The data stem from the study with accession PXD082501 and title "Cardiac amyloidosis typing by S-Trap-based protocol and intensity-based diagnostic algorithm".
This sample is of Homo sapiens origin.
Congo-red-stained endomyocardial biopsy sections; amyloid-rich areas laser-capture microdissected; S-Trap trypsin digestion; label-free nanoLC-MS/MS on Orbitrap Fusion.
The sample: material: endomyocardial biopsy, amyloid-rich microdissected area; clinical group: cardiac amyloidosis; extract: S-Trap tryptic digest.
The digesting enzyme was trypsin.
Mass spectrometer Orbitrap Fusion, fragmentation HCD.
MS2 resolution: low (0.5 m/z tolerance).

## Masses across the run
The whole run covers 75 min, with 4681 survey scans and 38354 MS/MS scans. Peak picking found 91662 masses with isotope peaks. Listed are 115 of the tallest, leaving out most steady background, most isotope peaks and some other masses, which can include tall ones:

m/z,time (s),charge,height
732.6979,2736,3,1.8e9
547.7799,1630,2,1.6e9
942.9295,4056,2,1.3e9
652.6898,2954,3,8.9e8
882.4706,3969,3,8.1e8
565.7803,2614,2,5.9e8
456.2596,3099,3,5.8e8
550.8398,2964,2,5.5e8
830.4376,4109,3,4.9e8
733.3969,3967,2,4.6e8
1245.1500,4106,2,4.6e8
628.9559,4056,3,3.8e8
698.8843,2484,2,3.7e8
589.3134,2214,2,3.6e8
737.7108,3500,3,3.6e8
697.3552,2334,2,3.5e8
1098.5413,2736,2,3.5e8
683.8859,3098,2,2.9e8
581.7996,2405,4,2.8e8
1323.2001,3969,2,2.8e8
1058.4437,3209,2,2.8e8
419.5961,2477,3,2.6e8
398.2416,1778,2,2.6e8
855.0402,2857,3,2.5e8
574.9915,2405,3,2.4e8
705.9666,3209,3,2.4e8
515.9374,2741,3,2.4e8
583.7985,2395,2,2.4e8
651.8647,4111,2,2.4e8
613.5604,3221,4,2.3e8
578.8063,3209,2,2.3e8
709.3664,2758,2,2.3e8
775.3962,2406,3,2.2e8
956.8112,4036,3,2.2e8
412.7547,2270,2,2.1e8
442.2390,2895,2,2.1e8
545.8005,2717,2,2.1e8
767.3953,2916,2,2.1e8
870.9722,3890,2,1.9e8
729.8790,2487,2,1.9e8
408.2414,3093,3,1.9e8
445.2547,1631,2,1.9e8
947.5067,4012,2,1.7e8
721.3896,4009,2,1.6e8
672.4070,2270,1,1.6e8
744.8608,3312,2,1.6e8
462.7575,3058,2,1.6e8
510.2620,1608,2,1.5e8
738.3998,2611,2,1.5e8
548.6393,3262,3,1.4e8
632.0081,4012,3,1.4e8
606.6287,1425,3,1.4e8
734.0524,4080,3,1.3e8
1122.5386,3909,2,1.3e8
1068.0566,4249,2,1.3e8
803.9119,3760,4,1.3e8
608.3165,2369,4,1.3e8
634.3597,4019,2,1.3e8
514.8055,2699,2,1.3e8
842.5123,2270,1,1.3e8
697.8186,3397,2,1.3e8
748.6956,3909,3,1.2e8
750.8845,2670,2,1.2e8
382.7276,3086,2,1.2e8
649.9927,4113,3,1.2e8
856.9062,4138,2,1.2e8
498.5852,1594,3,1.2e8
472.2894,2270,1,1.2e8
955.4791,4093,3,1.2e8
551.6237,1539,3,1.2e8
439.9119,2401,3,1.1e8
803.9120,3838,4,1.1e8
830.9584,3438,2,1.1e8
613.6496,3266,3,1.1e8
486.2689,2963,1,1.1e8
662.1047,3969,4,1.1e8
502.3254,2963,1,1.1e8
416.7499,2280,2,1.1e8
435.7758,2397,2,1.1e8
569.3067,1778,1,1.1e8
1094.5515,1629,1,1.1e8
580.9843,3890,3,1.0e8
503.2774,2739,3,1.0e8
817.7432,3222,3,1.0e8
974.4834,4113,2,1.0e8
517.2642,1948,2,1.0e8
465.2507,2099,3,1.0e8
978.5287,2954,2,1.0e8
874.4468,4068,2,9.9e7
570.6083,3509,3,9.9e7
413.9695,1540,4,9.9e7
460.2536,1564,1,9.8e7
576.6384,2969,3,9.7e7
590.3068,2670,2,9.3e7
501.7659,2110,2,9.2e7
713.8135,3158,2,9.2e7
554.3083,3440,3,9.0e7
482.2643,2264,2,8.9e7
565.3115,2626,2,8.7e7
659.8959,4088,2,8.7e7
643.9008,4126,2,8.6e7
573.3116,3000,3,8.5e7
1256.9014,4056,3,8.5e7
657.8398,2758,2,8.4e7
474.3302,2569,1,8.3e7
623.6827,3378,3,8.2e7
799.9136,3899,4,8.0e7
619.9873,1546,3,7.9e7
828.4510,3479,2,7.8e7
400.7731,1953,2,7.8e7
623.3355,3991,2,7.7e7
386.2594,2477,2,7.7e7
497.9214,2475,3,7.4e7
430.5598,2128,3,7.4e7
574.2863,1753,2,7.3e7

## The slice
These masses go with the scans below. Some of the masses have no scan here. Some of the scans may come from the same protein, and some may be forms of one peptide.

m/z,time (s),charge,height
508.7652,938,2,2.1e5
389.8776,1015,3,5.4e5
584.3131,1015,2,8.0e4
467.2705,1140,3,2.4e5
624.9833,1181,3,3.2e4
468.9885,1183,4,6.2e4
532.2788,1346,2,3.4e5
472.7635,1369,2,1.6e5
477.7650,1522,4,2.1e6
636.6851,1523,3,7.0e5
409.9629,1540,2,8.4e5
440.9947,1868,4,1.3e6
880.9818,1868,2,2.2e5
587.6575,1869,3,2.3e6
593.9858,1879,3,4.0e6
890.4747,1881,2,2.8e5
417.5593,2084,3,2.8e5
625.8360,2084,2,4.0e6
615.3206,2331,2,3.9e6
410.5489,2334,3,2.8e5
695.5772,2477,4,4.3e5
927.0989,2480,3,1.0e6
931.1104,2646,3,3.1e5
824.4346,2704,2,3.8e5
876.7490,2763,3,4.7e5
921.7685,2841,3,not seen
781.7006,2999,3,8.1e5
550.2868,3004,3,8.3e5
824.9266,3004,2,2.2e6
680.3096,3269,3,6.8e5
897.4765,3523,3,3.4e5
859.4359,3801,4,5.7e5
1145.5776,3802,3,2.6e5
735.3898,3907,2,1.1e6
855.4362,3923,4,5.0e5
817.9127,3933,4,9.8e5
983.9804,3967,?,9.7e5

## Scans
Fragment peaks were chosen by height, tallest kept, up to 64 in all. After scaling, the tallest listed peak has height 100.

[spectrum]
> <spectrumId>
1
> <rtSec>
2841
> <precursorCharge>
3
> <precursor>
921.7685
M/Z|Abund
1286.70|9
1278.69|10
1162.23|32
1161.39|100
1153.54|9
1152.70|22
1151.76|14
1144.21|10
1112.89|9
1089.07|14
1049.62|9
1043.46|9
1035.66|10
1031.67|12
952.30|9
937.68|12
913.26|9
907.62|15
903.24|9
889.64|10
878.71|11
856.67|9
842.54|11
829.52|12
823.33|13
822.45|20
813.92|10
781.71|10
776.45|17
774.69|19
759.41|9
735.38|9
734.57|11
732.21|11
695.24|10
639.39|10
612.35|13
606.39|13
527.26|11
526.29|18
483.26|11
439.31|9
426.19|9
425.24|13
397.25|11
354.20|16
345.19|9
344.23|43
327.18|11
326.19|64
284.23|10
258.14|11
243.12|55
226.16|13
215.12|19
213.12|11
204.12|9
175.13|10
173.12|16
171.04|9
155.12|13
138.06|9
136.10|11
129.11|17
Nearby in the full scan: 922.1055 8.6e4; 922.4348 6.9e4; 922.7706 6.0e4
What it could be:
#1 LETVPGAQEETTTQQDQMHLSYEK, probability 0.90
What each peak is: 439.31 [y3]; 526.29 [y4]; 639.39 [y5]; 776.45 [y6]; 1035.66 [y8]; 1278.69 [y10]; 1161.39 [y20++]; 774.69 [y20+++]; 243.12 [b2]; 344.23 [b3]; 129.11 [y1-H2O]; 258.14 [y2-H2O]; 759.41 [y6-NH3]; 326.19 [b3-H2O]; 425.24 [b4-H2O]; 734.57 [b14-H2O++]; 215.12 [a2]; 136.10 [imm. Y]

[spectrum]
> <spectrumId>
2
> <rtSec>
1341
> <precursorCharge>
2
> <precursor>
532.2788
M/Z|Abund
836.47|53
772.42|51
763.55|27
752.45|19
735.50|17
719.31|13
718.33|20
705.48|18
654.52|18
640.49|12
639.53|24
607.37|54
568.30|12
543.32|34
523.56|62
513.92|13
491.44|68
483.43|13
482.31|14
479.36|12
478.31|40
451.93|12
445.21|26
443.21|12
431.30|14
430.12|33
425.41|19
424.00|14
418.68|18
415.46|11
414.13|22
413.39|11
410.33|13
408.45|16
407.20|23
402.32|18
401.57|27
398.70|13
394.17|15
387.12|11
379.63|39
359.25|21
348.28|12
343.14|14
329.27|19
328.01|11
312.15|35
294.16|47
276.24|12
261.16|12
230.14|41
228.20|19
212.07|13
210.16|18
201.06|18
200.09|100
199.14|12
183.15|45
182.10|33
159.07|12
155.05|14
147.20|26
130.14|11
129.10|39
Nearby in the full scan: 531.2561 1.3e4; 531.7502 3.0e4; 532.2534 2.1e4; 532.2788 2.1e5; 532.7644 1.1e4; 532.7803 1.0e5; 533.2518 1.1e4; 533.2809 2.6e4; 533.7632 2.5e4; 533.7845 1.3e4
What it could be:
#1 QVTQEAIM[Oxidation]K, probability 0.99
What each peak is: 147.20 [y1]; 294.16 [y2]; 407.20 [y3]; 478.31 [y4]; 607.37 [y5]; 735.50 [y6]; 836.47 [y7]; 228.20 [b2]; 329.27 [b3]; 129.10 [y1-H2O]; 718.33 [y6-NH3]; 210.16 [b2-H2O]; 312.15 [b3-NH3]; 568.30 [b5-H2O]; 752.45 [b7-H2O]; 200.09 [a2]; 523.56 [prec-H2O++]; 479.36 [y4 isotope]

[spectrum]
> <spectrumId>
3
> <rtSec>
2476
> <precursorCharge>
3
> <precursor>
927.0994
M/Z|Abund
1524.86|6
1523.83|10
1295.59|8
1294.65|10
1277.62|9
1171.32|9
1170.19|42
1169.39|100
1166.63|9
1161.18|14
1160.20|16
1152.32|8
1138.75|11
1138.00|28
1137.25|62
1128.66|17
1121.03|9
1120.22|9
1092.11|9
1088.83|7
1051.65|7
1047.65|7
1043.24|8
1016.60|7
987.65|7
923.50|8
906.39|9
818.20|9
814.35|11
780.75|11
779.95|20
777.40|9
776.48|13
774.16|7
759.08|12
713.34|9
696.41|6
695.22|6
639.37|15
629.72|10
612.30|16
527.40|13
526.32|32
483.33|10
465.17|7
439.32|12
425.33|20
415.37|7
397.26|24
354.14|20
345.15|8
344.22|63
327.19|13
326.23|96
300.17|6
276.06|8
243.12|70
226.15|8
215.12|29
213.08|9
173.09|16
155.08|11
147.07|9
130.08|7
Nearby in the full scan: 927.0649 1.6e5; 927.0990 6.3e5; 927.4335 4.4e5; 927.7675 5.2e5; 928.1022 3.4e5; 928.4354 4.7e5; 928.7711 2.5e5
Against scan 1, this peptide measures about 15.99 Da heavier. Recurring here: scan 1's b2, b3, y3, y4, y5 and y6. Shifted by that mass, divided by the ion's charge: that scan's y8 to 1051.65, y10 to 1294.65, y20++ to 1169.39, y20+++ to 779.95.
What it could be:
#1 LETVPGAQEETTTQQDQM[Oxidation]HLSYEK, probability 0.99
What each peak is: 147.07 [y1]; 276.06 [y2]; 439.32 [y3]; 526.32 [y4]; 639.37 [y5]; 776.48 [y6]; 923.50 [y7]; 1051.65 [y8]; 1166.63 [y9]; 1294.65 [y10]; 1523.83 [y12]; 1092.11 [y18++]; 1169.39 [y20++]; 779.95 [y20+++]; 243.12 [b2]; 344.22 [b3]; 130.08 [y1-NH3]; 906.39 [y7-NH3]; 1277.62 [y10-NH3]; 1047.65 [y17-H2O++]; 1160.20 [y20-H2O++]; 326.23 [b3-H2O]; 425.33 [b4-H2O]; 215.12 [a2]; 415.37 [a4]; 527.40 [y4 isotope]; 1295.59 [y10 isotope]; 1524.86 [y12 isotope]

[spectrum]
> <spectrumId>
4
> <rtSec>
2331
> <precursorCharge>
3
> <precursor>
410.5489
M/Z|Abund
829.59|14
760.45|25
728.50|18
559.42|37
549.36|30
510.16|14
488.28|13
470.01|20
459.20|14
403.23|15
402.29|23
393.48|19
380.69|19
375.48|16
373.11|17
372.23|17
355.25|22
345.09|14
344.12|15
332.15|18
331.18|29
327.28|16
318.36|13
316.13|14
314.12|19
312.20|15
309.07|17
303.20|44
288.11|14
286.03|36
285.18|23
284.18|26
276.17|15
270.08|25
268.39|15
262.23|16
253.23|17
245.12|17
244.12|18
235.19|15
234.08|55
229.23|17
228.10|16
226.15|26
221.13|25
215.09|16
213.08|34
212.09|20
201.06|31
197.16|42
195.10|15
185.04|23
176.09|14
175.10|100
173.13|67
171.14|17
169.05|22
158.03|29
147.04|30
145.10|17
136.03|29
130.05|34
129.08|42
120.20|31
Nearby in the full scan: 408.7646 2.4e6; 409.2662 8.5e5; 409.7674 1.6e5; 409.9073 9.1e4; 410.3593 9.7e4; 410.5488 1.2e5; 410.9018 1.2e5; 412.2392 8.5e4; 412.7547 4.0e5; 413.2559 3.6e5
What it could be:
#1 AETAPPNFVQR, probability 0.99
What each peak is: 175.10 [y1]; 303.20 [y2]; 402.29 [y3]; 549.36 [y4]; 760.45 [y6]; 380.69 [y6++]; 201.06 [b2]; 173.13 [a2]; 284.18 [b3-H2O or b6++]; 120.20 [imm. F]

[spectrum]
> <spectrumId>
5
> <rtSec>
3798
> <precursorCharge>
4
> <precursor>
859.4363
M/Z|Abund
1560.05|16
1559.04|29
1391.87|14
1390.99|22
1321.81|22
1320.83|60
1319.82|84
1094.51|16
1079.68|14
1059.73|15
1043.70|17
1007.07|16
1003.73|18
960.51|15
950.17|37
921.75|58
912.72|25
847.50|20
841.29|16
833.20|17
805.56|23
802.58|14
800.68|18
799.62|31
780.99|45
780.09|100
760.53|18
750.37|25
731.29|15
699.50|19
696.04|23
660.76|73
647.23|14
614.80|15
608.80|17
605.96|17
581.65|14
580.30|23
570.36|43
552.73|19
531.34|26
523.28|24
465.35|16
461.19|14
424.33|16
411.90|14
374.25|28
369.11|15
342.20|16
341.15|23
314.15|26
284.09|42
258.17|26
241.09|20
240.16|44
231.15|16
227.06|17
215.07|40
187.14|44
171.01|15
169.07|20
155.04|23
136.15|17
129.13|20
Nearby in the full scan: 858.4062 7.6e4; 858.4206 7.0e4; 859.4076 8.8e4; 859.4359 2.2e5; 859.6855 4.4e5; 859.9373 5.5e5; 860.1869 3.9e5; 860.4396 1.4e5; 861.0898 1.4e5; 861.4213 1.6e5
What it could be:
#1 DVVM[Oxidation]TDTSLTEEQAGPGEPAAPYFITKPVVQK, probability 0.90
What each peak is: 374.25 [y3]; 570.36 [y5]; 799.62 [y7]; 1059.73 [y9]; 1319.82 [y11]; 660.76 [y11++]; 1390.99 [y12]; 696.04 [y12++]; 1559.04 [y14]; 780.09 [y14++]; 921.75 [y17++]; 614.80 [y17+++]; 950.17 [y18++]; 215.07 [b2]; 314.15 [b3]; 461.19 [b4]; 1079.68 [b10]; 129.13 [y1-H2O]; 258.17 [y2-NH3]; 847.50 [b8-H2O]; 960.51 [b9-H2O]; 187.14 [a2]; 750.37 [a7]; 912.72 [y8 or y17-H2O++]; 136.15 [imm. Y]; 800.68 [y7 isotope]; 1320.83 [y11 isotope]; 1391.87 [y12 isotope]; 1560.05 [y14 isotope]

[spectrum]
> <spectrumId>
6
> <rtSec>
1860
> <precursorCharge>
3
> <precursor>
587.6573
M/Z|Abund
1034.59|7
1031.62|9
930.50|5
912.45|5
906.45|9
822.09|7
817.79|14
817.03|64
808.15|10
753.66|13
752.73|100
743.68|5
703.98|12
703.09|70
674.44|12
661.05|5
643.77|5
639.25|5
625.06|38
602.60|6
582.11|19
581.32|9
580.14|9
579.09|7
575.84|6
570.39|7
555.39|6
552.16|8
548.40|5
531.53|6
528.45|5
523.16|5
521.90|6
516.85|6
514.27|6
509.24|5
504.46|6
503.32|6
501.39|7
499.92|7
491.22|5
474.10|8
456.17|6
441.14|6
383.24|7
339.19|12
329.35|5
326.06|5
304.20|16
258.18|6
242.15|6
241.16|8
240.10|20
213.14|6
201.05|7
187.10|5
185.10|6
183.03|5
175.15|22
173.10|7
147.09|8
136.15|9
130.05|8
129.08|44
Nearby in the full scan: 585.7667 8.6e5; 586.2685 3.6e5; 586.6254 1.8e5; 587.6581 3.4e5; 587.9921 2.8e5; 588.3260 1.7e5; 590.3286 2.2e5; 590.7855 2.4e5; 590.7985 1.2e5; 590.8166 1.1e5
What it could be:
#1 KEVGVSITGTTVREER, probability 0.99
What each peak is: 175.15 [y1]; 304.20 [y2]; 474.10 [y8++]; 581.32 [y10++]; 625.06 [y11++]; 674.44 [y12++]; 703.09 [y13++]; 752.73 [y14++]; 817.03 [y15++]; 258.18 [b2]; 808.15 [y15-H2O++]; 240.10 [b2-H2O]; 339.19 [b3-H2O]

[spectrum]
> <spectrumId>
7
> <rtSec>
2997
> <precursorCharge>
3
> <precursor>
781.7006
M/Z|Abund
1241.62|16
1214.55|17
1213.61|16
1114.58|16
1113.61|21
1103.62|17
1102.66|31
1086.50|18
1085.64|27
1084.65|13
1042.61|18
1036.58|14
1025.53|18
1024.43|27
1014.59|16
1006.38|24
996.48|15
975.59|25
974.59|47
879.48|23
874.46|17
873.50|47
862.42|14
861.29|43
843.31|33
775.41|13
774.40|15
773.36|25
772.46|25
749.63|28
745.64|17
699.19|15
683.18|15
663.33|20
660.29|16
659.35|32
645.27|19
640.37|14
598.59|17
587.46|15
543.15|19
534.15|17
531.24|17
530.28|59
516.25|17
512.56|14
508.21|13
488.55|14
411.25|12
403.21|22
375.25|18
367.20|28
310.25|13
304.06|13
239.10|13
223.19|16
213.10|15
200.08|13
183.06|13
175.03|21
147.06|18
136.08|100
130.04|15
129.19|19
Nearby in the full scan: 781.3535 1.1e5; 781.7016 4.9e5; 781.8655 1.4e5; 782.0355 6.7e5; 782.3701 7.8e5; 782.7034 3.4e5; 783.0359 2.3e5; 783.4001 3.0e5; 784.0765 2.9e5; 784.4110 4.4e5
What it could be:
#1 EPGHLEESYAQQTTLEYGYK, probability 0.99
What each peak is: 147.06 [y1]; 310.25 [y2]; 367.20 [y3]; 530.28 [y4]; 659.35 [y5]; 772.46 [y6]; 873.50 [y7]; 974.59 [y8]; 1102.66 [y9]; 663.33 [b6]; 879.48 [b8]; 1042.61 [b9]; 1113.61 [b10]; 1241.62 [b11]; 843.31 [b15++]; 129.19 [y1-H2O]; 403.21 [b4-H2O]; 1213.61 [y10-NH3 or a11]; 136.08 [imm. Y]; 531.24 [y4 isotope]; 660.29 [y5 isotope]; 874.46 [y7 isotope]; 975.59 [y8 isotope]; 1103.62 [y9 isotope]; 1114.58 [b10 isotope]

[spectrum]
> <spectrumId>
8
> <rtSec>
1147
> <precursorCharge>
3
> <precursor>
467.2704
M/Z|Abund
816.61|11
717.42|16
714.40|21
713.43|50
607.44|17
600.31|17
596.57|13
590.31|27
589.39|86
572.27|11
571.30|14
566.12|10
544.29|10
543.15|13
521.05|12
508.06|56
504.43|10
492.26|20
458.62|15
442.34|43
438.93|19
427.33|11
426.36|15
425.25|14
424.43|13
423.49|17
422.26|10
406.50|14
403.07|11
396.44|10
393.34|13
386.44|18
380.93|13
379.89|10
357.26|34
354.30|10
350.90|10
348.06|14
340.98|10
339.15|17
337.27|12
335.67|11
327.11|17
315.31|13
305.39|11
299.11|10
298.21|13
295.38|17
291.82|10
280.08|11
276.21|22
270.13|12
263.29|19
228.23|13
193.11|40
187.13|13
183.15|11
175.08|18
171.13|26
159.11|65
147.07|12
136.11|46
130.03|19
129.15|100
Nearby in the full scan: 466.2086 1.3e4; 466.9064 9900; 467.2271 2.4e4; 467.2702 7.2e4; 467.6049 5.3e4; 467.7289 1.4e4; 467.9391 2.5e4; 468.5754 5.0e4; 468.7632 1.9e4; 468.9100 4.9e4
What it could be:
#1 SVKAPTVKPSETR, probability 0.99
What each peak is: 175.08 [y1]; 276.21 [y2]; 492.26 [y4]; 589.39 [y5]; 717.42 [y6]; 816.61 [y7]; 508.06 [y9++]; 607.44 [y11++]; 187.13 [b2]; 315.31 [b3]; 406.50 [b8++]; 571.30 [y5-H2O]; 159.11 [a2]; 590.31 [y5 isotope]

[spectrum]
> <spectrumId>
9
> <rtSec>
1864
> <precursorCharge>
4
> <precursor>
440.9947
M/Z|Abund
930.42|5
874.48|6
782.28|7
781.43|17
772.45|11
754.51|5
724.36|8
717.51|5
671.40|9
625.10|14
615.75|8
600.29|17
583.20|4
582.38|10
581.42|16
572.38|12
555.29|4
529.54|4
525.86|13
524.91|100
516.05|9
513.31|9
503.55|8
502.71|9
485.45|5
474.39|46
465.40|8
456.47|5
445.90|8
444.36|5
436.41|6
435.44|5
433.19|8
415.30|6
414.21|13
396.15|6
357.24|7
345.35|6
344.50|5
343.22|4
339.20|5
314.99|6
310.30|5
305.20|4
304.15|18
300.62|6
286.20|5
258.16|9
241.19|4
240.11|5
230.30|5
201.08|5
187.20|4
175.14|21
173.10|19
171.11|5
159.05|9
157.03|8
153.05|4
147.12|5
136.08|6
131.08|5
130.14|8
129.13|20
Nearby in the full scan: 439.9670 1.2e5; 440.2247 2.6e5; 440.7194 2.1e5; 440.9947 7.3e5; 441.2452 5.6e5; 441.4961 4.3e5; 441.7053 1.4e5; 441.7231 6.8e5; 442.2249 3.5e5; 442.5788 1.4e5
The same neutral mass as scan 6, in a different charge state and at about the same time. Shared peaks include that scan's b2, y1, y2, y8++, y10++ and y11++.
What it could be:
#1 KEVGVSITGTTVREER, probability 0.99
What each peak is: 175.14 [y1]; 304.15 [y2]; 433.19 [y3]; 445.90 [y7++]; 474.39 [y8++]; 524.91 [y9++]; 581.42 [y10++]; 625.10 [y11++]; 258.16 [b2]; 357.24 [b3]; 414.21 [b4]; 513.31 [b5]; 600.29 [b6]; 300.62 [b6++]; 157.03 [y1-H2O]; 671.40 [y5-NH3]; 772.45 [y6-NH3]; 930.42 [y8-NH3]; 465.40 [y8-H2O++]; 240.11 [b2-H2O]; 339.20 [b3-H2O]; 572.38 [a6 or y10-H2O++]

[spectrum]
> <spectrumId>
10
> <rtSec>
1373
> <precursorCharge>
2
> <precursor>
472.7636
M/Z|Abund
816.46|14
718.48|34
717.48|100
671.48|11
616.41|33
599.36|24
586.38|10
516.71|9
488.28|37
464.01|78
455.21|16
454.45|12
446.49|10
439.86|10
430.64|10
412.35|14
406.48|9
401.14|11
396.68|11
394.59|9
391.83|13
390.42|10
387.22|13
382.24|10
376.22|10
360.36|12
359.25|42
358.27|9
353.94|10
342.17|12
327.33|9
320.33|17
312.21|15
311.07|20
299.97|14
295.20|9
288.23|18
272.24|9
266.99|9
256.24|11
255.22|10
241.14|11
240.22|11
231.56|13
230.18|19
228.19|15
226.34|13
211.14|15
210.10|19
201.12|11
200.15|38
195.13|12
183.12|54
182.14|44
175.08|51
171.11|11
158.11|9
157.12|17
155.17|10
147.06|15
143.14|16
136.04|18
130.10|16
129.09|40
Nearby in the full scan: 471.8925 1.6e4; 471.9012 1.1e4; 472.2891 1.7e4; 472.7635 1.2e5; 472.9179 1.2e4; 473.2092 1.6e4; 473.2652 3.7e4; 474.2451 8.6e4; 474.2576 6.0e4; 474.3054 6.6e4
What it could be:
#1 QVTQEAIR, probability 0.99
What each peak is: 175.08 [y1]; 288.23 [y2]; 359.25 [y3]; 488.28 [y4]; 616.41 [y5]; 717.48 [y6]; 816.46 [y7]; 228.19 [b2]; 586.38 [b5]; 157.12 [y1-H2O]; 599.36 [y5-NH3]; 210.10 [b2-H2O]; 200.15 [a2]; 464.01 [prec-H2O++]; 360.36 [y3 isotope]; 718.48 [y6 isotope]

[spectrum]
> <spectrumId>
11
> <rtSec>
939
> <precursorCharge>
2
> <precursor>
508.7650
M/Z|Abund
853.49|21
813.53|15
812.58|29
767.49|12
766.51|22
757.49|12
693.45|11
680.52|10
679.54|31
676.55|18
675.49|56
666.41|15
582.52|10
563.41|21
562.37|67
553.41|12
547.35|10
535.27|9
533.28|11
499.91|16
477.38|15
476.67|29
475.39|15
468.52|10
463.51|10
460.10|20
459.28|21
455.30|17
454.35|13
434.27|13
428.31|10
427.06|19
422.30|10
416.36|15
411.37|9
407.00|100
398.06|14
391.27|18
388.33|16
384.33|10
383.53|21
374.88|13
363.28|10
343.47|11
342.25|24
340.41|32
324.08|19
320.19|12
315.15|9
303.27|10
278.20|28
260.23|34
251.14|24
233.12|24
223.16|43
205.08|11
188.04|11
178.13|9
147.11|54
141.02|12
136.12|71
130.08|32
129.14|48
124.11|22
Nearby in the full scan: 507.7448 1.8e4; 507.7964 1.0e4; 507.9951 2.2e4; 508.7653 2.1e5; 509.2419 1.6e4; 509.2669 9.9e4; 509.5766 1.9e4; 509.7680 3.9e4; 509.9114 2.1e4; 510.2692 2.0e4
What it could be:
#1 GM[Oxidation]HISSQIK, probability 0.99
What each peak is: 147.11 [y1]; 260.23 [y2]; 388.33 [y3]; 475.39 [y4]; 562.37 [y5]; 675.49 [y6]; 812.58 [y7]; 407.00 [y7++]; 205.08 [b2]; 342.25 [b3]; 455.30 [b4]; 757.49 [b7]; 129.14 [y1-H2O]; 324.08 [b3-H2O]; 853.49 [b8-NH3]; 499.91 [prec-H2O++]; 563.41 [y5 isotope]; 676.55 [y6 isotope]; 813.53 [y7 isotope]

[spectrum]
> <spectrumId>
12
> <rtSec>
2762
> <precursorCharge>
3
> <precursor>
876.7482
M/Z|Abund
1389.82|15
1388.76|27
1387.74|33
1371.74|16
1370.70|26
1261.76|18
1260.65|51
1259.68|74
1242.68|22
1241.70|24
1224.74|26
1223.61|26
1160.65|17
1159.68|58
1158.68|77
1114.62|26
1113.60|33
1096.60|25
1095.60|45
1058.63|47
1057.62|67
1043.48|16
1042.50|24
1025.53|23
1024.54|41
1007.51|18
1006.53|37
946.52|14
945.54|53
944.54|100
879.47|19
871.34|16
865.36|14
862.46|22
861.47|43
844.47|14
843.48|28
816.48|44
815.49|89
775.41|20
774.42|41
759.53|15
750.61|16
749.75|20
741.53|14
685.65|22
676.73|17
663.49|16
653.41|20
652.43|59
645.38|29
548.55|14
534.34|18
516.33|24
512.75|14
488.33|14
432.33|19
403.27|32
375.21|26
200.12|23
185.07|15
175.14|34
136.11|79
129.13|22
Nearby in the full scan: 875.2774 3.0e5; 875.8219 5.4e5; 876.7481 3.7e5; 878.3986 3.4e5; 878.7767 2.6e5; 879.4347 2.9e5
Against scan 7, this peptide measures about 285.14 Da heavier. The peaks in common include scan 7's b6, b8, b9 and b10. Shifted by that mass: that scan's y1 to 432.33 (y3 here), y3 to 652.43 (y5 here), y4 to 815.49 (y6 here), y5 to 944.54 (y7 here), y6 to 1057.62 (y8 here).
What it could be:
#1 EPGHLEESYAQQTTLEYGYKER, probability 0.99
What each peak is: 175.14 [y1]; 432.33 [y3]; 652.43 [y5]; 815.49 [y6]; 944.54 [y7]; 1057.62 [y8]; 1158.68 [y9]; 1259.68 [y10]; 1387.74 [y11]; 534.34 [b5]; 663.49 [b6]; 879.47 [b8]; 1042.50 [b9]; 1113.60 [b10]; 1370.70 [y11-NH3]; 403.27 [b4-H2O]; 516.33 [b5-H2O]; 645.38 [b6-H2O]; 774.42 [b7-H2O]; 861.47 [b8-H2O]; 1024.54 [b9-H2O]; 1223.61 [b11-H2O]; 685.65 [b12++ or y11-H2O++]; 1095.60 [b10-H2O or y18-H2O++]; 1241.70 [b11 or y10-H2O]; 136.11 [imm. Y]; 653.41 [y5 isotope]; 775.41 [b7-H2O isotope]; 816.48 [y6 isotope]; 862.46 [b8-H2O isotope]; 945.54 [y7 isotope]; 1025.53 [b9-H2O isotope]; 1043.48 [b9 isotope]; 1058.63 [y8 isotope]; 1114.62 [b10 isotope]; 1159.68 [y9 isotope]; 1260.65 [y10 isotope]; 1371.74 [y11-NH3 isotope]; 1388.76 [y11 isotope]

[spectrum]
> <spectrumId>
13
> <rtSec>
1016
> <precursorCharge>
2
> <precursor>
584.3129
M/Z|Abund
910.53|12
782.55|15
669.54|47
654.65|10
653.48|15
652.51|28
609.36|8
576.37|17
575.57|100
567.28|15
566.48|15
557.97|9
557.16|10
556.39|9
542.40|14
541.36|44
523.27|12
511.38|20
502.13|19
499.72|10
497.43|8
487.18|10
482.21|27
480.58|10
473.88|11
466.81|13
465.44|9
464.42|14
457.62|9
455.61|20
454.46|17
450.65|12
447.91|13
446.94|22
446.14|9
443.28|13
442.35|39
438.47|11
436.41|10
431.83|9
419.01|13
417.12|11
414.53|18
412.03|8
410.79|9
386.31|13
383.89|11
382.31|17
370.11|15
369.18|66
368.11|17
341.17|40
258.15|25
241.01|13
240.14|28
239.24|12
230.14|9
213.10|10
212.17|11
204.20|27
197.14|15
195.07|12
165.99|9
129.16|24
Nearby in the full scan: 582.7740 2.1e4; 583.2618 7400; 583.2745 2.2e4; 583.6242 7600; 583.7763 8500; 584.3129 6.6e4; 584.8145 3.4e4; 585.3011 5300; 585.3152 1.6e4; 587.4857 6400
What it could be:
#1 QEQIQVTHGK, probability 0.99
What each peak is: 204.20 [y2]; 341.17 [y3]; 442.35 [y4]; 541.36 [y5]; 669.54 [y6]; 782.55 [y7]; 910.53 [y8]; 258.15 [b2]; 386.31 [b3]; 129.16 [y1-H2O]; 240.14 [b2-H2O]; 369.18 [b3-NH3]; 482.21 [b4-NH3]; 609.36 [b5-H2O]; 230.14 [a2]; 575.57 [prec-H2O++]; 370.11 [b3-NH3 isotope]; 443.28 [y4 isotope]; 542.40 [y5 isotope]

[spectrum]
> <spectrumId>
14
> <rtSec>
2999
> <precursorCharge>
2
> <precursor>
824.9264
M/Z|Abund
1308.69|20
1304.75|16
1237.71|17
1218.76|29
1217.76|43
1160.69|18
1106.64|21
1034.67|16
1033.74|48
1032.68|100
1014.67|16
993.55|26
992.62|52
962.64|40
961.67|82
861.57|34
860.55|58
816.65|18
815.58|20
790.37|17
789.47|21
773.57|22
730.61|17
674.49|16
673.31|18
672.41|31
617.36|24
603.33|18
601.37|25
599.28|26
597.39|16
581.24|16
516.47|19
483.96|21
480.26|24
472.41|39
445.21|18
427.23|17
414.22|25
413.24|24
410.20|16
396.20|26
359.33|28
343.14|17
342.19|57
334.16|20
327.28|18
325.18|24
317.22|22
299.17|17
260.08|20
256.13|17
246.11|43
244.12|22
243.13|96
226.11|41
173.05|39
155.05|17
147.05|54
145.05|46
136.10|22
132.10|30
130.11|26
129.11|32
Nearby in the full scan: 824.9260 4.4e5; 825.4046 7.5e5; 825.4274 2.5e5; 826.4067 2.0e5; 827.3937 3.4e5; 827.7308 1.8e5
What it could be:
#1 ATN[Deamidated]GSGQATSTAELLVK, probability 0.98
What each peak is: 147.05 [y1]; 246.11 [y2]; 359.33 [y3]; 472.41 [y4]; 601.37 [y5]; 672.41 [y6]; 773.57 [y7]; 860.55 [y8]; 961.67 [y9]; 1032.68 [y10]; 1160.69 [y11]; 1217.76 [y12]; 1304.75 [y13]; 173.05 [b2]; 617.36 [b7]; 789.47 [b9]; 129.11 [y1-H2O]; 1014.67 [y10-H2O]; 155.05 [b2-H2O]; 327.28 [b4-H2O]; 414.22 [b5-H2O]; 599.28 [b7-H2O]; 145.05 [a2]; 260.08 [a3]; 317.22 [a4]; 673.31 [y6 isotope]; 861.57 [y8 isotope]; 962.64 [y9 isotope]; 1033.74 [y10 isotope]; 1218.76 [y12 isotope]

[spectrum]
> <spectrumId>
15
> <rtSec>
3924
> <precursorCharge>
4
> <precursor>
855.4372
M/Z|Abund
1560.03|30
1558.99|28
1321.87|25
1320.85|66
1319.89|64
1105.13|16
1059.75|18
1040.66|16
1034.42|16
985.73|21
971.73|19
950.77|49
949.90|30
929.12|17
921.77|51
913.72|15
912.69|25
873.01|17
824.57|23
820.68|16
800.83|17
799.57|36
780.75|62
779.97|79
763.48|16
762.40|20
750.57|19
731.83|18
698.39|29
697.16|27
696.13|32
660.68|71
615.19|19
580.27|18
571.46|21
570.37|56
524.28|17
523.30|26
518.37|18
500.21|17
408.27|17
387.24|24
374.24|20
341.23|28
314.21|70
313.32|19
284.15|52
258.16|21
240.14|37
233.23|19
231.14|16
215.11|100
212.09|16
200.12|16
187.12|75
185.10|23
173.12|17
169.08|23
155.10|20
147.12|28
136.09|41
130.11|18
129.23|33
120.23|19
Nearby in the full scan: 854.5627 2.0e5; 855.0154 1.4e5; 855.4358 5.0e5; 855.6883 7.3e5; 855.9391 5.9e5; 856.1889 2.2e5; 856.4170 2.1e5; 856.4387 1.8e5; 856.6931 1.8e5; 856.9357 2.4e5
Relative to scan 5, the neutral mass is about 16.00 Da lighter. Recurring here: scan 5's y9, y11, y11++, y12++, y14, y14++, y17++ and y18++.
What it could be:
#1 DVVMTDTSLTEEQAGPGEPAAPYFITKPVVQK, probability 0.99
What each peak is: 147.12 [y1]; 374.24 [y3]; 570.37 [y5]; 698.39 [y6]; 799.57 [y7]; 912.69 [y8]; 1059.75 [y9]; 1319.89 [y11]; 660.68 [y11++]; 696.13 [y12++]; 1558.99 [y14]; 779.97 [y14++]; 873.01 [y16++]; 921.77 [y17++]; 949.90 [y18++]; 985.73 [y19++]; 215.11 [b2]; 314.21 [b3]; 762.40 [b7]; 258.16 [y2-NH3]; 1040.66 [y20-H2O++]; 1105.13 [y21-H2O++]; 187.12 [a2]; 120.23 [imm. F]; 136.09 [imm. Y]; 571.46 [y5 isotope]; 913.72 [y8 isotope]; 1560.03 [y14 isotope]

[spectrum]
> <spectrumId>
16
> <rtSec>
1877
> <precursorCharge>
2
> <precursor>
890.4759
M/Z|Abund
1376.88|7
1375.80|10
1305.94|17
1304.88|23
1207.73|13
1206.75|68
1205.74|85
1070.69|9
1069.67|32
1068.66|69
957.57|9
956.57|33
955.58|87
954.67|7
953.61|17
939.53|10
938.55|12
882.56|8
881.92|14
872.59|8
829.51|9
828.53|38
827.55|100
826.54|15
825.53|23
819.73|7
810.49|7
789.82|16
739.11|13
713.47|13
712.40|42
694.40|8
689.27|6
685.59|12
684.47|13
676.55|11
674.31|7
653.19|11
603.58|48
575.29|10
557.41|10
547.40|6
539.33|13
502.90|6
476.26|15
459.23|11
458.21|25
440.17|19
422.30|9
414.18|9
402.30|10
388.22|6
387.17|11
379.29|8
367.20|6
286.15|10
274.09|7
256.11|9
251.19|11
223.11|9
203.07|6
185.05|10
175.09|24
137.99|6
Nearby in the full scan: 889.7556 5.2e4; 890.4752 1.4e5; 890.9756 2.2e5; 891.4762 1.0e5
What it could be:
#1 TTTTAVHIQPAQEQVR, probability 0.99
What each peak is: 274.09 [y2]; 402.30 [y3]; 827.55 [y7]; 955.58 [y8]; 1068.66 [y9]; 1205.74 [y10]; 603.58 [y10++]; 1304.88 [y11]; 653.19 [y11++]; 1375.80 [y12]; 739.11 [y13++]; 789.82 [y14++]; 203.07 [b2]; 476.26 [b5]; 575.29 [b6]; 712.40 [b7]; 825.53 [b8]; 953.61 [b9]; 810.49 [y7-NH3]; 938.55 [y8-NH3]; 286.15 [b3-H2O]; 387.17 [b4-H2O]; 458.21 [b5-H2O]; 557.41 [b6-H2O]; 694.40 [b7-H2O]; 547.40 [a6]; 684.47 [a7]; 175.09 [a2 or y1]; 826.54 [b8 isotope]; 828.53 [y7 isotope]; 954.67 [b9 isotope]; 956.57 [y8 isotope]; 1069.67 [y9 isotope]; 1206.75 [y10 isotope]; 1305.94 [y11 isotope]; 1376.88 [y12 isotope]

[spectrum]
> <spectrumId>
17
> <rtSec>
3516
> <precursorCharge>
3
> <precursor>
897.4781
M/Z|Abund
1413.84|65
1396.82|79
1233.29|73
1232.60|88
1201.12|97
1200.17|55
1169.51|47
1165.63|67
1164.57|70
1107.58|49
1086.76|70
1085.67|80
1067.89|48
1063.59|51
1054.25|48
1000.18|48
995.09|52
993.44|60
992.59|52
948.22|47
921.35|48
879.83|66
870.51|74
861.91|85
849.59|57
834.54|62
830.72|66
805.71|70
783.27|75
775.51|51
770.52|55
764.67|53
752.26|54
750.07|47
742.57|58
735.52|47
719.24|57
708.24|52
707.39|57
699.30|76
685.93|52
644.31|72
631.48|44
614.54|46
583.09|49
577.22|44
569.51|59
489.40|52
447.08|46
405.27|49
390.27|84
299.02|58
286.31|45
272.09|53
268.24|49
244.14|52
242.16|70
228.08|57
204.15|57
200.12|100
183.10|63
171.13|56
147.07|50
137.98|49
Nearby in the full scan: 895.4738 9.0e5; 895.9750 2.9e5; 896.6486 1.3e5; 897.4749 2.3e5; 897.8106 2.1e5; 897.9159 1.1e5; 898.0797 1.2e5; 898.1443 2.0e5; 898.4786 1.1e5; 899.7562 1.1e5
What it could be:
#1 QVTQEAIRQETEITAASM[Oxidation]VVVATAK, probability 0.99
What each peak is: 147.07 [y1]; 390.27 [y4]; 489.40 [y5]; 834.54 [y8]; 921.35 [y9]; 992.59 [y10]; 1063.59 [y11]; 1164.57 [y12]; 583.09 [y12++]; 1232.60 [y23++]; 228.08 [b2]; 770.52 [b7]; 1413.84 [b12]; 707.39 [b12++]; 200.12 [a2 or y2-H2O]

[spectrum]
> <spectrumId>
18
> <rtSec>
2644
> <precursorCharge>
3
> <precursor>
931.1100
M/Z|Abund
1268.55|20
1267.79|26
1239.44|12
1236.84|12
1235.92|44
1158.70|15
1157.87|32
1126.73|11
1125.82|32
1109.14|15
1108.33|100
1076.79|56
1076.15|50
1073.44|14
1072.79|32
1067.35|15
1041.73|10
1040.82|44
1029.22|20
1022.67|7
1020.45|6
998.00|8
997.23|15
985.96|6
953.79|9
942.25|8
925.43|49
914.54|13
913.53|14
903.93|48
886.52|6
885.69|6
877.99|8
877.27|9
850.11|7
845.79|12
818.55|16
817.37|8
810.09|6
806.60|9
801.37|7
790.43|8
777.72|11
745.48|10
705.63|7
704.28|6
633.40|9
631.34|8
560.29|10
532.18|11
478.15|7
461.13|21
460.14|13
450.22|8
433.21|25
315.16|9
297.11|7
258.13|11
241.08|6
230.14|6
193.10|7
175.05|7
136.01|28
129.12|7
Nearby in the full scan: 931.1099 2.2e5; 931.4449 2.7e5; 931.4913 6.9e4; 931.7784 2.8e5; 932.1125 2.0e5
What it could be:
#1 QEGYVASSSEAEM[Oxidation]RETTLTTSTQIR, probability 0.99
What each peak is: 175.05 [y1]; 705.63 [y6]; 806.60 [y7]; 704.28 [y12++]; 777.72 [y13++]; 942.25 [y16++]; 985.96 [y17++]; 1029.22 [y18++]; 1072.79 [y19++]; 1108.33 [y20++]; 1157.87 [y21++]; 1239.44 [y22++]; 1267.79 [y23++]; 845.79 [y23+++]; 258.13 [b2]; 315.16 [b3]; 478.15 [b4]; 886.52 [b16++]; 241.08 [b2-NH3]; 297.11 [b3-H2O]; 461.13 [b4-NH3]; 560.29 [b5-NH3]; 631.34 [b6-NH3]; 230.14 [a2]; 450.22 [a4]; 460.14 [b4-H2O or y8++]; 877.27 [y15++ or b16-H2O++]; 925.43 [prec-H2O+++]; 136.01 [imm. Y]

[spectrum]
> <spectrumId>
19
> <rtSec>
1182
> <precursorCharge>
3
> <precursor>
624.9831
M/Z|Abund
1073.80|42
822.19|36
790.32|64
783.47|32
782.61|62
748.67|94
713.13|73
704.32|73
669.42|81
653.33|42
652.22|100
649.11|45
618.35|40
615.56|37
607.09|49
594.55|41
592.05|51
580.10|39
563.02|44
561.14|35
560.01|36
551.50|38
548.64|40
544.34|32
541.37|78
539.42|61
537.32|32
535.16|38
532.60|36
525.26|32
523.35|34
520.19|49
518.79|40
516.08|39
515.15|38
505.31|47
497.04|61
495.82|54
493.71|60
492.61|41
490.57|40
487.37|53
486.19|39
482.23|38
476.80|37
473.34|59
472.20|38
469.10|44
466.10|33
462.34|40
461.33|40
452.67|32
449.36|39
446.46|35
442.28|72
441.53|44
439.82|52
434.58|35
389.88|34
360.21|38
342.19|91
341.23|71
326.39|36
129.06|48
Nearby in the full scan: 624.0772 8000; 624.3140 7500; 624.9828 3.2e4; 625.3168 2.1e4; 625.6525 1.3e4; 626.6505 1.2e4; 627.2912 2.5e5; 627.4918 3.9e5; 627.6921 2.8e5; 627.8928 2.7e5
Relative to scan 13, this peptide measures about 705.32 Da heavier. The peaks in common include scan 13's y3, y4, y5, y6 and y7.
What it could be:
#1 ETM[Oxidation]ATRQEQIQVTHGK, probability 0.99
What each peak is: 341.23 [y3]; 442.28 [y4]; 541.37 [y5]; 669.42 [y6]; 782.61 [y7]; 713.13 [y12++]; 748.67 [y13++]; 822.19 [y14++]; 482.23 [b8++]; 783.47 [y7 isotope]

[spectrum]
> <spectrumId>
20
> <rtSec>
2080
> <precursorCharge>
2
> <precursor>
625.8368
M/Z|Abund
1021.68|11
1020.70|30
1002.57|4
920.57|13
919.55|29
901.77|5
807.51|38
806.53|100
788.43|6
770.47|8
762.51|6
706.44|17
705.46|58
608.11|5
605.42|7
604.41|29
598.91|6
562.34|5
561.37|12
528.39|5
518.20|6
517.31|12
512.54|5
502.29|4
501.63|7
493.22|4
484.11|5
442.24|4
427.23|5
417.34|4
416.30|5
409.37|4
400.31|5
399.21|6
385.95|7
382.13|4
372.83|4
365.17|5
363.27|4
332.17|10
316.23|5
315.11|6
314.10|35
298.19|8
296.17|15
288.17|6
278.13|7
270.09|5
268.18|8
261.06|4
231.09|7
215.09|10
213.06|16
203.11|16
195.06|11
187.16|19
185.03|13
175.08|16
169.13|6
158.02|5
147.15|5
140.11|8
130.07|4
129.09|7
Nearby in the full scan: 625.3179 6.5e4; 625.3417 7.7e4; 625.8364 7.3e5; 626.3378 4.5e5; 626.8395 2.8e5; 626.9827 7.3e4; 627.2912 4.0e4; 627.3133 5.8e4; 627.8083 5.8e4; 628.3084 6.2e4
Relative to scan 18, the neutral mass is about 1540.65 Da lighter. Recurring here: scan 18's y1, y6 and y7.
What it could be:
#1 ETTLTTSTQIR, probability 0.99
What each peak is: 175.08 [y1]; 288.17 [y2]; 416.30 [y3]; 517.31 [y4]; 604.41 [y5]; 705.46 [y6]; 806.53 [y7]; 919.55 [y8]; 1020.70 [y9]; 561.37 [y10++]; 231.09 [b2]; 332.17 [b3]; 399.21 [y3-NH3]; 788.43 [y7-H2O]; 1002.57 [y9-H2O]; 213.06 [b2-H2O]; 314.10 [b3-H2O]; 427.23 [b4-H2O]; 528.39 [b5-H2O]; 203.11 [a2]; 605.42 [y5 isotope]; 706.44 [y6 isotope]; 807.51 [y7 isotope]; 920.57 [y8 isotope]; 1021.68 [y9 isotope]

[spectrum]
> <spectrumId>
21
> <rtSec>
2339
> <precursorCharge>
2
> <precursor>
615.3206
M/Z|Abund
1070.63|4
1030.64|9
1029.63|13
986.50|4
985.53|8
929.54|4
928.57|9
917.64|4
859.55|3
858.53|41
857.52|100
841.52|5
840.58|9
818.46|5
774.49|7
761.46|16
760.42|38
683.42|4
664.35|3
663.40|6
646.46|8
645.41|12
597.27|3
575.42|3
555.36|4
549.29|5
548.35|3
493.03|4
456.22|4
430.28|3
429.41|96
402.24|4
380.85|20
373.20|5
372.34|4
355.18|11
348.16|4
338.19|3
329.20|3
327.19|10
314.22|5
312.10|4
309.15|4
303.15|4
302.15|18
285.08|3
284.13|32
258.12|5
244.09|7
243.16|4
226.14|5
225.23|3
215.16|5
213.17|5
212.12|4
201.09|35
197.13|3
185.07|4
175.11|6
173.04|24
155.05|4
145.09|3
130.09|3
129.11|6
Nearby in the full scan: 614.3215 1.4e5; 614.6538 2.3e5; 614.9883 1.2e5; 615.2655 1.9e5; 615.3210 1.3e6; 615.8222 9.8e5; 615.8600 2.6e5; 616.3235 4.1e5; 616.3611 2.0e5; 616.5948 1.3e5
Same neutral mass as scan 4, at another charge and at about the same time. Shared peaks include scan 4's b2, y1, y3, y6 and y6++.
What it could be:
#1 AETAPPNFVQR, probability 0.99
What each peak is: 175.11 [y1]; 402.24 [y3]; 760.42 [y6]; 380.85 [y6++]; 857.52 [y7]; 429.41 [y7++]; 928.57 [y8]; 1029.63 [y9]; 201.09 [b2]; 302.15 [b3]; 373.20 [b4]; 645.41 [y5-H2O]; 284.13 [b3-H2O]; 355.18 [b4-H2O]; 173.04 [a2]; 761.46 [y6 isotope]; 858.53 [y7 isotope]; 929.54 [y8 isotope]; 1030.64 [y9 isotope]

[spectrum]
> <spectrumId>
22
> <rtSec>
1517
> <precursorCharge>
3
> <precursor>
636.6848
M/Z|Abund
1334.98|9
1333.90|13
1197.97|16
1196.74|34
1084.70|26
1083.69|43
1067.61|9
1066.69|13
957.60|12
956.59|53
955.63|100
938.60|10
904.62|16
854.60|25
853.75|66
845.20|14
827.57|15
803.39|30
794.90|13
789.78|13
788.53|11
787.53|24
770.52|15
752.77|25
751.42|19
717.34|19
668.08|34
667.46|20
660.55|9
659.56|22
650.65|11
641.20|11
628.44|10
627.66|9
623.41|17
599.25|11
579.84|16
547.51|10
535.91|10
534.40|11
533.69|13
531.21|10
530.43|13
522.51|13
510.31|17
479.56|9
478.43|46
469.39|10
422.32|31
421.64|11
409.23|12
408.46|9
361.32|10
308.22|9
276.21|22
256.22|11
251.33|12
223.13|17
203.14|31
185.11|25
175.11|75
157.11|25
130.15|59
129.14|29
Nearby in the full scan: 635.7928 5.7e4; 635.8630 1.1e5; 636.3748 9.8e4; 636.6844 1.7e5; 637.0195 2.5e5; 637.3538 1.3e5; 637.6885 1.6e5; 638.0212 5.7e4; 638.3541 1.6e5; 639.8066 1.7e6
Against scan 16, this peptide measures about 128.10 Da heavier. Shared peaks include scan 16's b2. Shifted by that mass: that scan's y3 to 530.43 (y4 here), y7 to 955.63 (y8 here), y8 to 1083.69 (y9 here), y9 to 1196.74 (y10 here), y10 to 1333.90 (y11 here).
What it could be:
#1 TTTTAVHIQPAQEQVRK, probability 0.99
What each peak is: 530.43 [y4]; 659.56 [y5]; 787.53 [y6]; 955.63 [y8]; 478.43 [y8++]; 1083.69 [y9]; 1196.74 [y10]; 599.25 [y10++]; 1333.90 [y11]; 667.46 [y11++]; 752.77 [y13++]; 535.91 [y14+++]; 853.75 [y15++]; 203.14 [b2]; 129.14 [y1-H2O]; 130.15 [y1-NH3]; 770.52 [y6-NH3]; 938.60 [y8-NH3]; 1066.69 [y9-NH3]; 185.11 [b2-H2O]; 175.11 [a2]; 276.21 [a3]; 803.39 [b15++ or y14++]; 660.55 [y5 isotope]; 788.53 [y6 isotope]; 956.59 [y8 isotope]; 1067.61 [y9-NH3 isotope]; 1084.70 [y9 isotope]; 1334.98 [y11 isotope]

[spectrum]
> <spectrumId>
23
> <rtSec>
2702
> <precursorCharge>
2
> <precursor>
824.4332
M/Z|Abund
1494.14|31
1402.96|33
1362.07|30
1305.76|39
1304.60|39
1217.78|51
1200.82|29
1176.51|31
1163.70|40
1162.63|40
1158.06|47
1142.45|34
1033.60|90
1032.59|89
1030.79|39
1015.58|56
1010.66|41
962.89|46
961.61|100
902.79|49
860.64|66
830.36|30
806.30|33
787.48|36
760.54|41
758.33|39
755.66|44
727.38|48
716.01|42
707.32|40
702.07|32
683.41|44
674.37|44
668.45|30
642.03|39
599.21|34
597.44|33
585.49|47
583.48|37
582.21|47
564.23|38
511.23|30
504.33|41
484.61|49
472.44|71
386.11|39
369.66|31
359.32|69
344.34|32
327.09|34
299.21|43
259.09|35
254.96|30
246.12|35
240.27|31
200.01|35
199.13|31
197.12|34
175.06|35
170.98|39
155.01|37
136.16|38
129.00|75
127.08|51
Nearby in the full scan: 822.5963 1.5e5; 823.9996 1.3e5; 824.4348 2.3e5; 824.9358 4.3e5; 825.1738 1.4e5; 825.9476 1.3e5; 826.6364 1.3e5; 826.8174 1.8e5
Relative to scan 14, this peptide measures about 0.99 Da lighter. Recurring here: scan 14's y2, y3, y4, y8, y9, y10 and y12.
What it could be:
#1 ATNGSGQATSTAELLVK, probability 0.99
What each peak is: 246.12 [y2]; 359.32 [y3]; 472.44 [y4]; 860.64 [y8]; 961.61 [y9]; 1032.59 [y10]; 1217.78 [y12]; 344.34 [b4]; 1176.51 [b13]; 1200.82 [y12-NH3]

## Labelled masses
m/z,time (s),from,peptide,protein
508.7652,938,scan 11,GM[Oxidation]HISSQIK,TTN
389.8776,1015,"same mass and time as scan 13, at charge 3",QEQIQVTHGK,TTN
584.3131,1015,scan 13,QEQIQVTHGK,TTN
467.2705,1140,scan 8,SVKAPTVKPSETR,TTN
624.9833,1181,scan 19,ETM[Oxidation]ATRQEQIQVTHGK,TTN
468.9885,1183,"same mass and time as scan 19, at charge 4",ETM[Oxidation]ATRQEQIQVTHGK,TTN
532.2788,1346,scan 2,QVTQEAIM[Oxidation]K,a variant or close relative of TTN
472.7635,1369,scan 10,QVTQEAIR,TTN
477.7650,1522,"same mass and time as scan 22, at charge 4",TTTTAVHIQPAQEQVRK,TTN
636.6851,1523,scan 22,TTTTAVHIQPAQEQVRK,TTN
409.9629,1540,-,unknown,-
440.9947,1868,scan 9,KEVGVSITGTTVREER,TTN
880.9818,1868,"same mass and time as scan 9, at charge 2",KEVGVSITGTTVREER,TTN
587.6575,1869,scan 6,KEVGVSITGTTVREER,TTN
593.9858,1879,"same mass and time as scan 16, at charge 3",TTTTAVHIQPAQEQVR,TTN
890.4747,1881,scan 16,TTTTAVHIQPAQEQVR,TTN
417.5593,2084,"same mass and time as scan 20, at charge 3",ETTLTTSTQIR,TTN
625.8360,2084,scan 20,ETTLTTSTQIR,TTN
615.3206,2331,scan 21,AETAPPNFVQR,TTN
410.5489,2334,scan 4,AETAPPNFVQR,TTN
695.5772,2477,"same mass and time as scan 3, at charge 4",LETVPGAQEETTTQQDQM[Oxidation]HLSYEK,TTN
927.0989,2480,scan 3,LETVPGAQEETTTQQDQM[Oxidation]HLSYEK,TTN
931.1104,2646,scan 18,QEGYVASSSEAEM[Oxidation]RETTLTTSTQIR,TTN
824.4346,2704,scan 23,ATNGSGQATSTAELLVK,TTN
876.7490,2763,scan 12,EPGHLEESYAQQTTLEYGYKER,TTN
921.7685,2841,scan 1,LETVPGAQEETTTQQDQMHLSYEK,TTN
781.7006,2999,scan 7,EPGHLEESYAQQTTLEYGYK,TTN
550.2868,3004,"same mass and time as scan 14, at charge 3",ATN[Deamidated]GSGQATSTAELLVK,TTN
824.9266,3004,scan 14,ATN[Deamidated]GSGQATSTAELLVK,TTN
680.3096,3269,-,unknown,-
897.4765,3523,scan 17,QVTQEAIRQETEITAASM[Oxidation]VVVATAK,TTN
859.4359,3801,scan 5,DVVM[Oxidation]TDTSLTEEQAGPGEPAAPYFITKPVVQK,TTN
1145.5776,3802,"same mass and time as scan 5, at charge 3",DVVM[Oxidation]TDTSLTEEQAGPGEPAAPYFITKPVVQK,TTN
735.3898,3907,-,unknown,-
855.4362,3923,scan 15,DVVMTDTSLTEEQAGPGEPAAPYFITKPVVQK,TTN
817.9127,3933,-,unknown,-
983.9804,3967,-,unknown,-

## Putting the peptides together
- Scans 1, 2, 3, 4, 5, 6, 7, 8, 9, 10, 11, 12, 13, 14, 15, 16, 17, 18, 19, 20, 21, 22 and 23: 18 peptides of Titin (TTN, Q8WZ42) or of its close relatives.